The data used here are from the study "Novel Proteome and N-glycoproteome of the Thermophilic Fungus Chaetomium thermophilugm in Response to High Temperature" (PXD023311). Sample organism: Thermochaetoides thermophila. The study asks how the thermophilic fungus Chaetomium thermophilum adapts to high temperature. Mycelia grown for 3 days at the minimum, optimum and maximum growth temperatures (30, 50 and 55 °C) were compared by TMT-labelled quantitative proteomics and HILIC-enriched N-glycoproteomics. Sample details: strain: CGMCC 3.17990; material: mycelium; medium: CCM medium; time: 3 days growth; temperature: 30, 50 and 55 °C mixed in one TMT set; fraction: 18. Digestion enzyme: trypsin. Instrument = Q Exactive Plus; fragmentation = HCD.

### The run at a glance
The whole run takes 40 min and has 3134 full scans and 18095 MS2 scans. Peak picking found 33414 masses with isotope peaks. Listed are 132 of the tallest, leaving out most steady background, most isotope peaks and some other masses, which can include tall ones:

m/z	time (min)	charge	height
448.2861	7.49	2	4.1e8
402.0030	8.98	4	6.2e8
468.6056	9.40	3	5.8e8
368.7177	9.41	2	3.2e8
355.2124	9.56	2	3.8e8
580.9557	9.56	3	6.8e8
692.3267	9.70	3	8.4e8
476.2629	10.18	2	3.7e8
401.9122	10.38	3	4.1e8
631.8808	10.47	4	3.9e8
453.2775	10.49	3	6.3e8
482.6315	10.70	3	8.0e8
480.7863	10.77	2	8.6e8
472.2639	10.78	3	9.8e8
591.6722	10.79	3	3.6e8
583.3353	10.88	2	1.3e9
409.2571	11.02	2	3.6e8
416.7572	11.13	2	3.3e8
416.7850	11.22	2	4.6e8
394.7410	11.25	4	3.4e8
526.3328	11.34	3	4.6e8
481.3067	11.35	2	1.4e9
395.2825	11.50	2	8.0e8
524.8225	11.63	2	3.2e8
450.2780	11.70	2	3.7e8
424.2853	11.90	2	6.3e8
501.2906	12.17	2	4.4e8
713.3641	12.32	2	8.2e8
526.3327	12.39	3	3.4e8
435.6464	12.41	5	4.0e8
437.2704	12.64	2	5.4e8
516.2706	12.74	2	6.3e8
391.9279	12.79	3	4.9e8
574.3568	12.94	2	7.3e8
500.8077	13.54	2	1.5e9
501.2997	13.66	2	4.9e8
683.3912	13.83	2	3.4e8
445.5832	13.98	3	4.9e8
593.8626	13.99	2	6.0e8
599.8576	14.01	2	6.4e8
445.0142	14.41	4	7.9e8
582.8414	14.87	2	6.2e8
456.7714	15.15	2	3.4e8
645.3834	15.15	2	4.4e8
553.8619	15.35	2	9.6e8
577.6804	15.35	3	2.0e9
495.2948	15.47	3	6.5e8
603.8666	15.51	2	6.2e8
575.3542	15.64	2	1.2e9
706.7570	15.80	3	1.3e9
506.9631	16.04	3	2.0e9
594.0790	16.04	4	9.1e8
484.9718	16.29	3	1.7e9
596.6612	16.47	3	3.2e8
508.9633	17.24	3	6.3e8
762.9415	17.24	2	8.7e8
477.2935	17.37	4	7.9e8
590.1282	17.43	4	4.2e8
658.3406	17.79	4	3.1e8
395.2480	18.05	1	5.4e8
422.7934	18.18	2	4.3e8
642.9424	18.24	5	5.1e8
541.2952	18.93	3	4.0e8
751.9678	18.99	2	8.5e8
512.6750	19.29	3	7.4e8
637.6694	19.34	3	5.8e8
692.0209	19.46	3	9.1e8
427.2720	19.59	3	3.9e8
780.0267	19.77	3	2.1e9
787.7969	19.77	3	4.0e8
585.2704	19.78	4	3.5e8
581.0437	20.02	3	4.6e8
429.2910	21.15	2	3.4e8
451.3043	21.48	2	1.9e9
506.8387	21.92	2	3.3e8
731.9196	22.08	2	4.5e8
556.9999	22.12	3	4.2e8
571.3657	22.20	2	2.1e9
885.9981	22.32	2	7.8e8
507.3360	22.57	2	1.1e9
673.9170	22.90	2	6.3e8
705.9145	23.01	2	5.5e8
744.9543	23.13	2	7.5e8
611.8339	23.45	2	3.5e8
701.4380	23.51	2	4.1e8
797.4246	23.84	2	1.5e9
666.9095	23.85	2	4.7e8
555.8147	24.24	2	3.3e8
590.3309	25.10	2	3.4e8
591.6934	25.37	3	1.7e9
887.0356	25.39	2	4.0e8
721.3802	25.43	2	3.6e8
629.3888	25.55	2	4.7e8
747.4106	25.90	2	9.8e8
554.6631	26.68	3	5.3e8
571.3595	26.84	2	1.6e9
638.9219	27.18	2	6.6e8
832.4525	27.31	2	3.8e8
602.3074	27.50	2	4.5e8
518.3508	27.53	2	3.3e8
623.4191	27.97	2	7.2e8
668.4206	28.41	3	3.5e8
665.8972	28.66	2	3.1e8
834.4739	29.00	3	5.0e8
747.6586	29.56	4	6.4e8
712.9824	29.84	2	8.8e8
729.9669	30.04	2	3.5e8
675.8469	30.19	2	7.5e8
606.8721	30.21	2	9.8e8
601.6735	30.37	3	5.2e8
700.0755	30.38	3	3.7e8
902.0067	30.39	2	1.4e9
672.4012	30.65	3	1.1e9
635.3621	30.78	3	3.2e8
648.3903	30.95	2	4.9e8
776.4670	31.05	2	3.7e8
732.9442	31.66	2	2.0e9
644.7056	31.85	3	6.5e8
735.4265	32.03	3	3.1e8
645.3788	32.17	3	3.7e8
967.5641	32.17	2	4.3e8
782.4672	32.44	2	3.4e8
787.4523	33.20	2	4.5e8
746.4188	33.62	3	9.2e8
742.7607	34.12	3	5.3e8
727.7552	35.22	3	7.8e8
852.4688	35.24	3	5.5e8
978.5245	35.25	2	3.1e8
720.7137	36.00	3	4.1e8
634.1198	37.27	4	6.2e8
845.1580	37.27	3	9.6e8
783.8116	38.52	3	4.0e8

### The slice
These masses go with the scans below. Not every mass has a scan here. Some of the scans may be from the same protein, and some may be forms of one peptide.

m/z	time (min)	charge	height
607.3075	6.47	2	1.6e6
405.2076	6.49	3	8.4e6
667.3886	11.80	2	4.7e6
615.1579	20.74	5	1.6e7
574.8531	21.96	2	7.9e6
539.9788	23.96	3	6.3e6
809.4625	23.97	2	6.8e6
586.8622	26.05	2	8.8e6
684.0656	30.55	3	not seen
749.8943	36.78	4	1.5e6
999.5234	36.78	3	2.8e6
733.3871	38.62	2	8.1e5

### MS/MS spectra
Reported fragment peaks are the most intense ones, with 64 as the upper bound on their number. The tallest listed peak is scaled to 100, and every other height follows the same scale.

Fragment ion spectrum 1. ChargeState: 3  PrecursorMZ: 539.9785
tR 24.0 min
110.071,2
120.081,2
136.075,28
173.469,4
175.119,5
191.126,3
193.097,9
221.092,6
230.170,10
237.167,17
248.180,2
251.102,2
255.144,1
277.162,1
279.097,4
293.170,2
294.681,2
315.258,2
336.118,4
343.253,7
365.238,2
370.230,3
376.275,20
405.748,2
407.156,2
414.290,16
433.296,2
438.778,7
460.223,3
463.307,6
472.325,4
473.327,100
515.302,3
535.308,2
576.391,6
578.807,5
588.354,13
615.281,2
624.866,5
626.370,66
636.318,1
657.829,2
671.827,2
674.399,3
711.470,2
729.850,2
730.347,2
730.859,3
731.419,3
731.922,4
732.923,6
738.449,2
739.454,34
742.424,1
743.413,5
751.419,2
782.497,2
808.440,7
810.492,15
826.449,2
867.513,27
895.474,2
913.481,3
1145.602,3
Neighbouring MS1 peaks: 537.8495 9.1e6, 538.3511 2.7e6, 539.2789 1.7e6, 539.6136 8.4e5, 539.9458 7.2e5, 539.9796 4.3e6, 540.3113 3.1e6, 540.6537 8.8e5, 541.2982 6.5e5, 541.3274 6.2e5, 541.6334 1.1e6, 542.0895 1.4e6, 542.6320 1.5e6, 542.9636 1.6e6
Best match: [TMT6plex]-IAPDLAGYDPK[TMT6plex] [0.99]
Interpreted peaks:
110.071,2 ?
120.081,2 ?
136.075,28 immonium Y
173.469,4 ?
175.119,5 ?
191.126,3 ?
193.097,9 int GY-CO
221.092,6 int GY
230.170,10 cleaved tag
237.167,17 y2++
248.180,2 ?
251.102,2 int YD-CO
255.144,1 ?
277.162,1 ?
279.097,4 int YD
293.170,2 ?
294.681,2 y3++
315.258,2 a1
336.118,4 int GYD
343.253,7 b1
365.238,2 ?
370.230,3 ?
376.275,20 y1
405.748,2 ?
407.156,2 int AGYD
414.290,16 b2
433.296,2 ?
438.778,7 ?
460.223,3 ?
463.307,6 ?
472.325,4 ?
473.327,100 y2
515.302,3 ?
535.308,2 ?
576.391,6 ?
578.807,5 ?
588.354,13 y3
615.281,2 ?
624.866,5 ?
626.370,66 b4
636.318,1 ?
657.829,2 ?
671.827,2 ?
674.399,3 ?
711.470,2 ?
729.850,2 ?
730.347,2 ?
730.859,3 ?
731.419,3 ?
731.922,4 ?
732.923,6 ?
738.449,2 ?
739.454,34 b5
742.424,1 ?
743.413,5 ?
751.419,2 y4
782.497,2 a6
808.440,7 y5
810.492,15 b6
826.449,2 ?
867.513,27 b7
895.474,2 ?
913.481,3 ?
1145.602,3 b9

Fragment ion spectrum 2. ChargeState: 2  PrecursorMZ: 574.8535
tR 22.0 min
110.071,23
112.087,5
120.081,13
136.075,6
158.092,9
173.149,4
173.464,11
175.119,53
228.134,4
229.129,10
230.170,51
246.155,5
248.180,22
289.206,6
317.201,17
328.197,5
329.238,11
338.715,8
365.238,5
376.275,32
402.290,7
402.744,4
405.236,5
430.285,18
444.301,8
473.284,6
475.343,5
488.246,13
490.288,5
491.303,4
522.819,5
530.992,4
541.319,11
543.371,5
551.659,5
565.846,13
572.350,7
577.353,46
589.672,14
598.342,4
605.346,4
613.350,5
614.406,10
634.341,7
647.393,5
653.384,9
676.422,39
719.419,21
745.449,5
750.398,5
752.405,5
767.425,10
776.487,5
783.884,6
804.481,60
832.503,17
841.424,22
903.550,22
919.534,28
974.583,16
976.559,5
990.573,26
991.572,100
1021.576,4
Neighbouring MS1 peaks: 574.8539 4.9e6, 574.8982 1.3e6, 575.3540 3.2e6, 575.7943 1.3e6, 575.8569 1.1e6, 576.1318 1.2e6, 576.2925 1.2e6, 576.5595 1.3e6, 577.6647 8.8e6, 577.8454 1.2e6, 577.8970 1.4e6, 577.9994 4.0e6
Best match: [TMT6plex]-SIFVQVAR [0.99]
Interpreted peaks:
110.071,23 ?
112.087,5 immonium R-NH3
120.081,13 immonium F
136.075,6 ?
158.092,9 y1-NH3
173.149,4 ?
173.464,11 ?
175.119,53 y1
228.134,4 int VQ
229.129,10 y2-NH3
230.170,51 cleaved tag
246.155,5 y2
248.180,22 ?
289.206,6 a1
317.201,17 b1
328.197,5 y3-NH3
329.238,11 ?
338.715,8 ?
365.238,5 ?
376.275,32 ?
402.290,7 a2
402.744,4 ?
405.236,5 ?
430.285,18 b2
444.301,8 ?
473.284,6 y4
475.343,5 ?
488.246,13 ?
490.288,5 ?
491.303,4 ?
522.819,5 ?
530.992,4 ?
541.319,11 ?
543.371,5 ?
551.659,5 ?
565.846,13 precursor-H2O++
572.350,7 y5
577.353,46 b3
589.672,14 ?
598.342,4 ?
605.346,4 ?
613.350,5 ?
614.406,10 ?
634.341,7 ?
647.393,5 ?
653.384,9 ?
676.422,39 b4
719.419,21 y6
745.449,5 ?
750.398,5 ?
752.405,5 ?
767.425,10 ?
776.487,5 a5
783.884,6 ?
804.481,60 b5
832.503,17 y7
841.424,22 ?
903.550,22 b6
919.534,28 ?
974.583,16 b7
976.559,5 ?
990.573,26 ?
991.572,100 ?
1021.576,4 ?

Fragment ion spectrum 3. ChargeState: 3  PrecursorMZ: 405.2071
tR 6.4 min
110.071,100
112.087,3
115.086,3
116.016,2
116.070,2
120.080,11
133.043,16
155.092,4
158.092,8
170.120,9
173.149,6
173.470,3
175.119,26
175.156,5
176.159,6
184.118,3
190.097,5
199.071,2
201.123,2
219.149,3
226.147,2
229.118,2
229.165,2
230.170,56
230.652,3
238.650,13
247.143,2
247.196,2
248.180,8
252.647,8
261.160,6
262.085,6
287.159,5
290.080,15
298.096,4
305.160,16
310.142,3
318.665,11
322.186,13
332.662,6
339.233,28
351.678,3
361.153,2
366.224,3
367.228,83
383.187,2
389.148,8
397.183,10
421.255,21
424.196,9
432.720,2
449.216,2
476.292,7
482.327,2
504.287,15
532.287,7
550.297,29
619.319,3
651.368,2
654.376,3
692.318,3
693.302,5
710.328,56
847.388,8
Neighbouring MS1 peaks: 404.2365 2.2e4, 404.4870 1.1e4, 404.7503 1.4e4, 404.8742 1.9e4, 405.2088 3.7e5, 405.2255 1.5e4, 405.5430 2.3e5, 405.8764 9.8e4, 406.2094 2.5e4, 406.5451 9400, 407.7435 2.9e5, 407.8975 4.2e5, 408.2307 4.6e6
Best match: [TMT6plex]-HHC[Carbamidomethyl]EVFR [0.99]
Interpreted peaks:
110.071,100 immonium H
112.087,3 immonium R-NH3
115.086,3 ?
116.016,2 ?
116.070,2 ?
120.080,11 immonium F
133.043,16 immonium C(cam)
155.092,4 ?
158.092,8 y1-NH3
170.120,9 ?
173.149,6 ?
173.470,3 ?
175.119,26 y1
175.156,5 ?
176.159,6 ?
184.118,3 b1++
190.097,5 ?
199.071,2 ?
201.123,2 int EV-CO
219.149,3 int VF-CO
226.147,2 ?
229.118,2 int EV
229.165,2 ?
230.170,56 cleaved tag
230.652,3 ?
238.650,13 ?
247.143,2 int VF
247.196,2 ?
248.180,8 ?
252.647,8 b2++
261.160,6 ?
262.085,6 int C[Carbamidomethyl]E-CO
287.159,5 ?
290.080,15 int C[Carbamidomethyl]E
298.096,4 int HC[Carbamidomethyl]
305.160,16 y2-NH3
310.142,3 ?
318.665,11 ?
322.186,13 y2
332.662,6 b3++
339.233,28 a1
351.678,3 ?
361.153,2 ?
366.224,3 ?
367.228,83 b1
383.187,2 ?
389.148,8 int C[Carbamidomethyl]EV
397.183,10 b4++
421.255,21 y3
424.196,9 y6++
432.720,2 ?
449.216,2 ?
476.292,7 a2
482.327,2 ?
504.287,15 b2
532.287,7 y4-H2O
550.297,29 y4
619.319,3 ?
651.368,2 ?
654.376,3 ?
692.318,3 y5-H2O
693.302,5 y5-NH3
710.328,56 y5
847.388,8 y6

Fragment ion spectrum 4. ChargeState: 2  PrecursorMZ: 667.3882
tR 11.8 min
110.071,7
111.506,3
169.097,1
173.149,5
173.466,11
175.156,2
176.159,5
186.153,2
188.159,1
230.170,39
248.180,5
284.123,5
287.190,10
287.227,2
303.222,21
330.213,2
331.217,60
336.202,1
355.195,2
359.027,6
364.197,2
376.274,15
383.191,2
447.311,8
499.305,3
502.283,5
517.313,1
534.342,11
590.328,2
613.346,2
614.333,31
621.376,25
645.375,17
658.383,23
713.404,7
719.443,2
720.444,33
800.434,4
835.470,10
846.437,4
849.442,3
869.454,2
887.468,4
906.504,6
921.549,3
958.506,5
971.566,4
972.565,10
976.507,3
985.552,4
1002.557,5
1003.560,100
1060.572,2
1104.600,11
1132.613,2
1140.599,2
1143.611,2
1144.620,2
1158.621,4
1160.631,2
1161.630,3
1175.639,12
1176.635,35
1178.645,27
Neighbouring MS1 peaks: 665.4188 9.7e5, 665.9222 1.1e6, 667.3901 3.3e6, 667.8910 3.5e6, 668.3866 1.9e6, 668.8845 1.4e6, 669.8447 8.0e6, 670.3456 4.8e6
Best match: [TMT6plex]-TPADVSSAK[TMT6plex] [0.99]
Interpreted peaks:
110.071,7 ?
111.506,3 ?
169.097,1 int PA
173.149,5 ?
173.466,11 ?
175.156,2 ?
176.159,5 ?
186.153,2 ?
188.159,1 ?
230.170,39 cleaved tag
248.180,5 ?
284.123,5 int PAD
287.190,10 ?
287.227,2 ?
303.222,21 a1
330.213,2 ?
331.217,60 b1
336.202,1 ?
355.195,2 ?
359.027,6 ?
364.197,2 ?
376.274,15 y1
383.191,2 int PADV
447.311,8 y2
499.305,3 b3
502.283,5 y8++
517.313,1 y3-NH3
534.342,11 y3
590.328,2 ?
613.346,2 ?
614.333,31 b4
621.376,25 y4
645.375,17 ?
658.383,23 precursor-H2O++
713.404,7 b5
719.443,2 ?
720.444,33 y5
800.434,4 b6
835.470,10 y6
846.437,4 ?
849.442,3 ?
869.454,2 b7-H2O
887.468,4 b7
906.504,6 y7
921.549,3 ?
958.506,5 b8
971.566,4 ?
972.565,10 ?
976.507,3 ?
985.552,4 y8-H2O
1002.557,5 ?
1003.560,100 y8
1060.572,2 ?
1104.600,11 ?
1132.613,2 ?
1140.599,2 ?
1143.611,2 ?
1144.620,2 ?
1158.621,4 ?
1160.631,2 ?
1161.630,3 ?
1175.639,12 ?
1176.635,35 ?
1178.645,27 ?

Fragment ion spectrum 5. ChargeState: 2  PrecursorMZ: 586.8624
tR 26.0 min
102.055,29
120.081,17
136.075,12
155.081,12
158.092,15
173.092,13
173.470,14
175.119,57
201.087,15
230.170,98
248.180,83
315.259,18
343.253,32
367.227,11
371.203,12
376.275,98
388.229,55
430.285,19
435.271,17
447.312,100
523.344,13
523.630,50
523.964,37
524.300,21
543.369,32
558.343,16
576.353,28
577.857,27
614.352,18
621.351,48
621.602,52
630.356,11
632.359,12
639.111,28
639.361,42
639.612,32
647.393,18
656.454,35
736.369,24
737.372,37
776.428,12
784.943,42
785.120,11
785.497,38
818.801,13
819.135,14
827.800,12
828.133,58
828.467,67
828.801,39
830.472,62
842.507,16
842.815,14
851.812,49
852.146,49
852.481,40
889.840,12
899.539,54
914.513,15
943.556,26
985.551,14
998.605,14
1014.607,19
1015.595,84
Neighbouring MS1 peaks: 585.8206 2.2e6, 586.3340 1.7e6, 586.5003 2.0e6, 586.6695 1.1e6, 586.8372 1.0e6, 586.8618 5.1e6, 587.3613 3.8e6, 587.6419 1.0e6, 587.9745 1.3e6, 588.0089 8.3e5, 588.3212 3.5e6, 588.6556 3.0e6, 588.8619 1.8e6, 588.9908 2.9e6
Best match: [TMT6plex]-LSLLEGGVR [0.99]
Interpreted peaks:
102.055,29 immonium E
120.081,17 ?
136.075,12 ?
155.081,12 ?
158.092,15 y1-NH3
173.092,13 ?
173.470,14 ?
175.119,57 y1
201.087,15 ?
230.170,98 cleaved tag
248.180,83 ?
315.259,18 a1
343.253,32 b1
367.227,11 ?
371.203,12 y4-NH3
376.275,98 ?
388.229,55 y4
430.285,19 b2
435.271,17 ?
447.312,100 ?
523.344,13 ?
523.630,50 ?
523.964,37 ?
524.300,21 ?
543.369,32 b3
558.343,16 ?
576.353,28 ?
577.857,27 precursor-H2O++
614.352,18 ?
621.351,48 ?
621.602,52 ?
630.356,11 y6
632.359,12 ?
639.111,28 ?
639.361,42 ?
639.612,32 ?
647.393,18 ?
656.454,35 b4
736.369,24 ?
737.372,37 ?
776.428,12 ?
784.943,42 ?
785.120,11 ?
785.497,38 b5
818.801,13 ?
819.135,14 ?
827.800,12 ?
828.133,58 ?
828.467,67 ?
828.801,39 ?
830.472,62 y8
842.507,16 ?
842.815,14 ?
851.812,49 ?
852.146,49 ?
852.481,40 ?
889.840,12 ?
899.539,54 b7
914.513,15 ?
943.556,26 ?
985.551,14 ?
998.605,14 b8
1014.607,19 ?
1015.595,84 ?

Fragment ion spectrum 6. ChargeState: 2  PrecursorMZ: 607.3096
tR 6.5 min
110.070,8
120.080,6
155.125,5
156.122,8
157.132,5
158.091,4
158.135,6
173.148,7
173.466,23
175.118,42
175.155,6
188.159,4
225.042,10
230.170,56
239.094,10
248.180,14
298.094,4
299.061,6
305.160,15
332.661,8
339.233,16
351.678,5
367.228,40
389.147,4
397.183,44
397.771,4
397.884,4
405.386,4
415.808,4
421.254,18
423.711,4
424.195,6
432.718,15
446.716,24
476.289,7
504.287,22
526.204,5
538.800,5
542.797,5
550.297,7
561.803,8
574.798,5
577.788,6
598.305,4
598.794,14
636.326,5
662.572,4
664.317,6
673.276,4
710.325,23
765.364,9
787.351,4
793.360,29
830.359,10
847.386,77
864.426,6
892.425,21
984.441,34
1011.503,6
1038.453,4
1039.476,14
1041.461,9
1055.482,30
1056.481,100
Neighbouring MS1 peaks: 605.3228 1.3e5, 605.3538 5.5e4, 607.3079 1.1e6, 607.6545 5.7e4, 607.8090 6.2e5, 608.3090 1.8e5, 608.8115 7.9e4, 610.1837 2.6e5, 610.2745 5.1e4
Same neutral mass as scan 3, at another charge and at about the same time. Shared peaks include that scan's b2, b4++, y1, y3, y4, y5, y6 and y6++.
Best match: [TMT6plex]-HHC[Carbamidomethyl]EVFR [0.99]
Interpreted peaks:
110.070,8 immonium H
120.080,6 immonium F
155.125,5 ?
156.122,8 ?
157.132,5 ?
158.091,4 y1-NH3
158.135,6 ?
173.148,7 ?
173.466,23 ?
175.118,42 y1
175.155,6 ?
188.159,4 ?
225.042,10 ?
230.170,56 cleaved tag
239.094,10 ?
248.180,14 ?
298.094,4 int HC[Carbamidomethyl]
299.061,6 ?
305.160,15 y2-NH3
332.661,8 ?
339.233,16 a1
351.678,5 ?
367.228,40 b1
389.147,4 int C[Carbamidomethyl]EV
397.183,44 b4++
397.771,4 ?
397.884,4 ?
405.386,4 ?
415.808,4 ?
421.254,18 y3
423.711,4 ?
424.195,6 y6++
432.718,15 ?
446.716,24 b5++
476.289,7 a2
504.287,22 b2
526.204,5 int HC[Carbamidomethyl]EV
538.800,5 ?
542.797,5 ?
550.297,7 y4
561.803,8 ?
574.798,5 ?
577.788,6 ?
598.305,4 precursor-H2O++
598.794,14 precursor-NH3++
636.326,5 a3
662.572,4 ?
664.317,6 b3
673.276,4 ?
710.325,23 y5
765.364,9 a4
787.351,4 ?
793.360,29 b4
830.359,10 y6-NH3
847.386,77 y6
864.426,6 a5
892.425,21 b5
984.441,34 ?
1011.503,6 ?
1038.453,4 ?
1039.476,14 ?
1041.461,9 ?
1055.482,30 ?
1056.481,100 ?

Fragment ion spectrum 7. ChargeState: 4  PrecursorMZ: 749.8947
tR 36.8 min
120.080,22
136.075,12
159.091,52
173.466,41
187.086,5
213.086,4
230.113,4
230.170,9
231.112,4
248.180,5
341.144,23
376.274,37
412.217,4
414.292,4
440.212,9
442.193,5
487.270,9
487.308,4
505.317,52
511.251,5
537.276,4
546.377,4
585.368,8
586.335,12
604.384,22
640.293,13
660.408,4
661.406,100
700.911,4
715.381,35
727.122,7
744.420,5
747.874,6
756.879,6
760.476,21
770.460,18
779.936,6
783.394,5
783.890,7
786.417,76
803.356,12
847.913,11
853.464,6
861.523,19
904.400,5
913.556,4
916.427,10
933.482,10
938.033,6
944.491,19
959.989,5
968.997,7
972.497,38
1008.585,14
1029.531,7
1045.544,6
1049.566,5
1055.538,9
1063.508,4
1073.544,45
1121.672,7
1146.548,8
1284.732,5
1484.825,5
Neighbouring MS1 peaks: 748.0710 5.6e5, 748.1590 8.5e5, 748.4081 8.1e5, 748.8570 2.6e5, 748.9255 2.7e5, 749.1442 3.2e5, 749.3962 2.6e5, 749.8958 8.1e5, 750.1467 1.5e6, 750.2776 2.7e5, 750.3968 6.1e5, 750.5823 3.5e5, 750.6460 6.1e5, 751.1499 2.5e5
Best match: [TMT6plex]-QEVEAWTPDQVAEYLFTVGVEK[TMT6plex] [0.99]
Interpreted peaks:
120.080,22 immonium F
136.075,12 immonium Y
159.091,52 immonium W
173.466,41 ?
187.086,5 ?
213.086,4 int PD
230.113,4 ?
230.170,9 cleaved tag
231.112,4 ?
248.180,5 ?
341.144,23 int PDQ
376.274,37 y1
412.217,4 ?
414.292,4 ?
440.212,9 int PDQV
442.193,5 int TPDQ
487.270,9 b2
487.308,4 y2-H2O
505.317,52 y2
511.251,5 int PDQVA
537.276,4 ?
546.377,4 ?
585.368,8 ?
586.335,12 b3
604.384,22 y3
640.293,13 int PDQVAE
660.408,4 ?
661.406,100 y4
700.911,4 ?
715.381,35 b4
727.122,7 ?
744.420,5 ?
747.874,6 ?
756.879,6 ?
760.476,21 y5
770.460,18 ?
779.936,6 ?
783.394,5 ?
783.890,7 ?
786.417,76 b5
803.356,12 ?
847.913,11 ?
853.464,6 ?
861.523,19 y6
904.400,5 ?
913.556,4 ?
916.427,10 ?
933.482,10 ?
938.033,6 ?
944.491,19 ?
959.989,5 ?
968.997,7 ?
972.497,38 b6
1008.585,14 y7
1029.531,7 ?
1045.544,6 a7
1049.566,5 ?
1055.538,9 b7-H2O
1063.508,4 ?
1073.544,45 b7
1121.672,7 y8
1146.548,8 ?
1284.732,5 y9
1484.825,5 y11

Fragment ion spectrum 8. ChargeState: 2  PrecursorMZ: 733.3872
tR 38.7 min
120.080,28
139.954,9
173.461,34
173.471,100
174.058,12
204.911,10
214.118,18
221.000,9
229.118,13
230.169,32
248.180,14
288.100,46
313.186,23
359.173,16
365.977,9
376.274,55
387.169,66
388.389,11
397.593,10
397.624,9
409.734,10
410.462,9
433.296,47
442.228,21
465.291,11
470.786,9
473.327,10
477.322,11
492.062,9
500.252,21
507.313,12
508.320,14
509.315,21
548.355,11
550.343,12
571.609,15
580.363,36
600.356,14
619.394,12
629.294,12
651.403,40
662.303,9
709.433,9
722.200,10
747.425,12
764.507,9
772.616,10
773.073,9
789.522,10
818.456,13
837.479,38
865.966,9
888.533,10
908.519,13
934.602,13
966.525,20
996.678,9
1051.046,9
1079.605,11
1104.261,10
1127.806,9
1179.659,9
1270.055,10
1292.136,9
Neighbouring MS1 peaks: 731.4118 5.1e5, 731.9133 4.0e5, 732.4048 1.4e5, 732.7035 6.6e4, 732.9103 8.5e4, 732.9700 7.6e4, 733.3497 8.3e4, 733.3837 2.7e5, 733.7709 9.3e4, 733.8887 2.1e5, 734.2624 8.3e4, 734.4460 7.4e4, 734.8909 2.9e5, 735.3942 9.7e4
Best match: [Acetyl]-MNVLEWAFGK[TMT6plex] [0.99]
Interpreted peaks:
120.080,28 immonium F
139.954,9 ?
173.461,34 ?
173.471,100 ?
174.058,12 b1
204.911,10 ?
214.118,18 ?
221.000,9 ?
229.118,13 ?
230.169,32 cleaved tag
248.180,14 ?
288.100,46 b2
313.186,23 ?
359.173,16 a3
365.977,9 ?
376.274,55 y1
387.169,66 b3
388.389,11 ?
397.593,10 ?
397.624,9 ?
409.734,10 ?
410.462,9 ?
433.296,47 y2
442.228,21 ?
465.291,11 ?
470.786,9 ?
473.327,10 ?
477.322,11 ?
492.062,9 ?
500.252,21 b4
507.313,12 ?
508.320,14 ?
509.315,21 ?
548.355,11 ?
550.343,12 ?
571.609,15 ?
580.363,36 y3
600.356,14 ?
619.394,12 ?
629.294,12 b5
651.403,40 y4
662.303,9 ?
709.433,9 ?
722.200,10 ?
747.425,12 ?
764.507,9 ?
772.616,10 ?
773.073,9 ?
789.522,10 ?
818.456,13 ?
837.479,38 y5
865.966,9 ?
888.533,10 ?
908.519,13 ?
934.602,13 ?
966.525,20 y6
996.678,9 ?
1051.046,9 ?
1079.605,11 y7
1104.261,10 ?
1127.806,9 ?
1179.659,9 ?
1270.055,10 ?
1292.136,9 ?

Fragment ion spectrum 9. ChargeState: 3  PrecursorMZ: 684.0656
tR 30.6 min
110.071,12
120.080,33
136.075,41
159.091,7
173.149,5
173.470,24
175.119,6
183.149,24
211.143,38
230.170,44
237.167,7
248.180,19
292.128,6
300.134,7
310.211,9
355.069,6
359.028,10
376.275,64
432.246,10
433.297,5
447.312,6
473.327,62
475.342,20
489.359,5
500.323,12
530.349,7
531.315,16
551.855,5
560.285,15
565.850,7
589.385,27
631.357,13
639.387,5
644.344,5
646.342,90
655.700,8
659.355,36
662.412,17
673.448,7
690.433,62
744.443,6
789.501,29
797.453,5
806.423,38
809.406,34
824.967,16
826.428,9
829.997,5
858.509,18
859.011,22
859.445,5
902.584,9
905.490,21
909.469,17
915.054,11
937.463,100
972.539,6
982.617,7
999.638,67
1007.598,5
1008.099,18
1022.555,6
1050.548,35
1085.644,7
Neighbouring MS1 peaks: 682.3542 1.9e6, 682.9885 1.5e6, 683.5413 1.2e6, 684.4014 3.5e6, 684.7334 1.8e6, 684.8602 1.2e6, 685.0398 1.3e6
Best match: [TMT6plex]-MAVDYQIPLVTNVK[TMT6plex] selected as M+1 [0.99]
Interpreted peaks:
110.071,12 ?
120.080,33 ?
136.075,41 immonium Y
159.091,7 ?
173.149,5 ?
173.470,24 ?
175.119,6 ?
183.149,24 int IP-CO
211.143,38 int IP
230.170,44 cleaved tag
237.167,7 ?
248.180,19 ?
292.128,6 int YQ
300.134,7 ?
310.211,9 int PLV
355.069,6 ?
359.028,10 ?
376.275,64 y1
432.246,10 b2
433.297,5 ?
447.312,6 ?
473.327,62 ?
475.342,20 y2
489.359,5 ?
500.323,12 y7++
530.349,7 ?
531.315,16 b3
551.855,5 ?
560.285,15 ?
565.850,7 ?
589.385,27 y3
631.357,13 ?
639.387,5 ?
644.344,5 ?
646.342,90 b4
655.700,8 ?
659.355,36 ?
662.412,17 ?
673.448,7 ?
690.433,62 y4
744.443,6 ?
789.501,29 y5
797.453,5 ?
806.423,38 ?
809.406,34 b5
824.967,16 ?
826.428,9 ?
829.997,5 ?
858.509,18 ?
859.011,22 ?
859.445,5 ?
902.584,9 y6
905.490,21 ?
909.469,17 a6
915.054,11 ?
937.463,100 b6
972.539,6 ?
982.617,7 y7-NH3
999.638,67 y7
1007.598,5 ?
1008.099,18 ?
1022.555,6 a7
1050.548,35 b7
1085.644,7 ?

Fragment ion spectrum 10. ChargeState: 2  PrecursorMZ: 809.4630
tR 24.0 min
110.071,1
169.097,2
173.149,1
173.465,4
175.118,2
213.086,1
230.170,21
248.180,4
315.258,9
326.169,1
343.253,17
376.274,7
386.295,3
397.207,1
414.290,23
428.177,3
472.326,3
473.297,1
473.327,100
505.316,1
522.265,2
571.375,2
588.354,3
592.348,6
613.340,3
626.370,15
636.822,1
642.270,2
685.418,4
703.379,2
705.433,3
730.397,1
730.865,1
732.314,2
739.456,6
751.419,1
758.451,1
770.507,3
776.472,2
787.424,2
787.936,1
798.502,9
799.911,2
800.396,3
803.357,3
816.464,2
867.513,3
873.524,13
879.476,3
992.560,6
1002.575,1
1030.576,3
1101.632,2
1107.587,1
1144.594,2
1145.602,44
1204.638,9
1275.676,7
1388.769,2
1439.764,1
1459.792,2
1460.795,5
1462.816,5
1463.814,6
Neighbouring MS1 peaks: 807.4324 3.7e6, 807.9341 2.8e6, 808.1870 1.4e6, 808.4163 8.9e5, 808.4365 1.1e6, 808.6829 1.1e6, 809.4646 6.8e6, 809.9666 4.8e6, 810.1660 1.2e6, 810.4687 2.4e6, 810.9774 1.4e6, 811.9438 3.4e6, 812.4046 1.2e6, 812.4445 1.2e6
The same neutral mass as scan 1, in a different charge state and at about the same time. The peaks in common include scan 1's b4, b5, b7, b9, y1, y2, y3 and y4.
Best match: [TMT6plex]-IAPDLAGYDPK[TMT6plex] [0.99]
Interpreted peaks:
110.071,1 ?
169.097,2 int AP
173.149,1 ?
173.465,4 ?
175.118,2 ?
213.086,1 int PD
230.170,21 cleaved tag
248.180,4 ?
315.258,9 a1
326.169,1 int PDL
343.253,17 b1
376.274,7 y1
386.295,3 a2
397.207,1 int APDL
414.290,23 b2
428.177,3 ?
472.326,3 ?
473.297,1 ?
473.327,100 y2
505.316,1 ?
522.265,2 ?
571.375,2 ?
588.354,3 y3
592.348,6 ?
613.340,3 ?
626.370,15 b4
636.822,1 ?
642.270,2 ?
685.418,4 ?
703.379,2 ?
705.433,3 ?
730.397,1 ?
730.865,1 ?
732.314,2 ?
739.456,6 b5
751.419,1 y4
758.451,1 ?
770.507,3 ?
776.472,2 ?
787.424,2 ?
787.936,1 ?
798.502,9 ?
799.911,2 ?
800.396,3 ?
803.357,3 ?
816.464,2 ?
867.513,3 b7
873.524,13 ?
879.476,3 y6
992.560,6 y7
1002.575,1 a8
1030.576,3 b8
1101.632,2 ?
1107.587,1 y8
1144.594,2 ?
1145.602,44 b9
1204.638,9 y9
1275.676,7 y10
1388.769,2 ?
1439.764,1 ?
1459.792,2 ?
1460.795,5 ?
1462.816,5 ?
1463.814,6 ?

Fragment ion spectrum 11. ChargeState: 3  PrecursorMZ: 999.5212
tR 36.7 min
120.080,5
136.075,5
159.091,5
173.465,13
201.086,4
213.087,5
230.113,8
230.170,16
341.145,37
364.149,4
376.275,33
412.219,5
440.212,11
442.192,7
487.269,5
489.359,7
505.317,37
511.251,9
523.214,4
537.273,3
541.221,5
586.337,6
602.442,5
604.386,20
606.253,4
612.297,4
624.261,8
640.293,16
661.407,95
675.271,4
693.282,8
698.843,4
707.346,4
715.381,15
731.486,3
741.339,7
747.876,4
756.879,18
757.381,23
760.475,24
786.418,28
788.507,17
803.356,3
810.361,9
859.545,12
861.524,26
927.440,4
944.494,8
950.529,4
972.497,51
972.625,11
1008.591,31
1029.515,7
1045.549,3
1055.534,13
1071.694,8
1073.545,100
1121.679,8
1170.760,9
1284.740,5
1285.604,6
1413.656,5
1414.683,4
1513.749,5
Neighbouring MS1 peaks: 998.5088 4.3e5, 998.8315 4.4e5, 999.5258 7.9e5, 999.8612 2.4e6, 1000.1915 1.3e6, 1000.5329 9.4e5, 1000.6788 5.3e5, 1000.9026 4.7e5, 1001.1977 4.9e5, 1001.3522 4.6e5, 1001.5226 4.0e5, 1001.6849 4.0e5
The same neutral mass as scan 7, at another charge and at about the same time. The peaks in common include that scan's y2, y3, y4, y5, y6, y7, y8 and y9.
Best match: [TMT6plex]-QEVEAWTPDQVAEYLFTVGVEK[TMT6plex] [0.99]
Interpreted peaks:
120.080,5 immonium F
136.075,5 immonium Y
159.091,5 immonium W
173.465,13 ?
201.086,4 int EA
213.087,5 int PD
230.113,8 ?
230.170,16 cleaved tag
341.145,37 int PDQ
364.149,4 int AEY
376.275,33 y1
412.219,5 ?
440.212,11 int PDQV
442.192,7 int TPDQ
487.269,5 b2
489.359,7 ?
505.317,37 y2
511.251,9 int PDQVA
523.214,4 ?
537.273,3 ?
541.221,5 ?
586.337,6 b3
602.442,5 ?
604.386,20 y3
606.253,4 ?
612.297,4 ?
624.261,8 ?
640.293,16 int PDQVAE
661.407,95 y4
675.271,4 ?
693.282,8 ?
698.843,4 ?
707.346,4 ?
715.381,15 b4
731.486,3 ?
741.339,7 ?
747.876,4 ?
756.879,18 ?
757.381,23 ?
760.475,24 y5
786.418,28 b5
788.507,17 ?
803.356,3 ?
810.361,9 ?
859.545,12 ?
861.524,26 y6
927.440,4 ?
944.494,8 ?
950.529,4 ?
972.497,51 b6
972.625,11 ?
1008.591,31 y7
1029.515,7 ?
1045.549,3 a7
1055.534,13 b7-H2O
1071.694,8 ?
1073.545,100 b7
1121.679,8 y8
1170.760,9 ?
1284.740,5 y9
1285.604,6 ?
1413.656,5 ?
1414.683,4 ?
1513.749,5 ?

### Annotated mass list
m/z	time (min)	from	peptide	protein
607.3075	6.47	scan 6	[TMT6plex]-HHC[Carbamidomethyl]EVFR	Uncharacterized protein (G0SDQ3)
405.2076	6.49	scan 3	[TMT6plex]-HHC[Carbamidomethyl]EVFR	Uncharacterized protein (G0SDQ3)
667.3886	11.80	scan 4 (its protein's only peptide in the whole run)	[TMT6plex]-TPADVSSAK[TMT6plex]	Putative RNA binding protein (G0SHT8) (rests on one peptide)
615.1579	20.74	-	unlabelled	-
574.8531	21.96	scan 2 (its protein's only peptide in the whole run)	[TMT6plex]-SIFVQVAR	non-specific serine/threonine protein kinase (G0S601) (rests on one peptide)
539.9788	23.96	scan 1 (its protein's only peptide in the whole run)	[TMT6plex]-IAPDLAGYDPK[TMT6plex]	Phosphatidylethanolamine N-methyltransferase (G0S5W0) (rests on one peptide)
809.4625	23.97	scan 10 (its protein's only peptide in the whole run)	[TMT6plex]-IAPDLAGYDPK[TMT6plex]	Phosphatidylethanolamine N-methyltransferase (G0S5W0) (rests on one peptide)
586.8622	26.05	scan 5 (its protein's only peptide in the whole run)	[TMT6plex]-LSLLEGGVR	Putative transporter protein (G0S8L5) (rests on one peptide)
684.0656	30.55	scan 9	[TMT6plex]-MAVDYQIPLVTNVK[TMT6plex] selected as M+1	Pyrimidine-specific carbamoyl phosphate synthase-aspartate carbamoyl transferase (G0S583)
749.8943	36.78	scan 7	[TMT6plex]-QEVEAWTPDQVAEYLFTVGVEK[TMT6plex]	Uncharacterized protein (G0SDQ3)
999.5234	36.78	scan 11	[TMT6plex]-QEVEAWTPDQVAEYLFTVGVEK[TMT6plex]	Uncharacterized protein (G0SDQ3)
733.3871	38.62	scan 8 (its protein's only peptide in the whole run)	[Acetyl]-MNVLEWAFGK[TMT6plex]	Putative vacuolar-protein sorting-associated protein (G0S6K8) (rests on one peptide)

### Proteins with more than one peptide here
- Scans 3, 6, 7 and 11: 2 peptides of Uncharacterized protein (CTHT_0052600, G0SDQ3, Chaetomium thermophilum). These scans cover residues 210-238 of its 958 residues.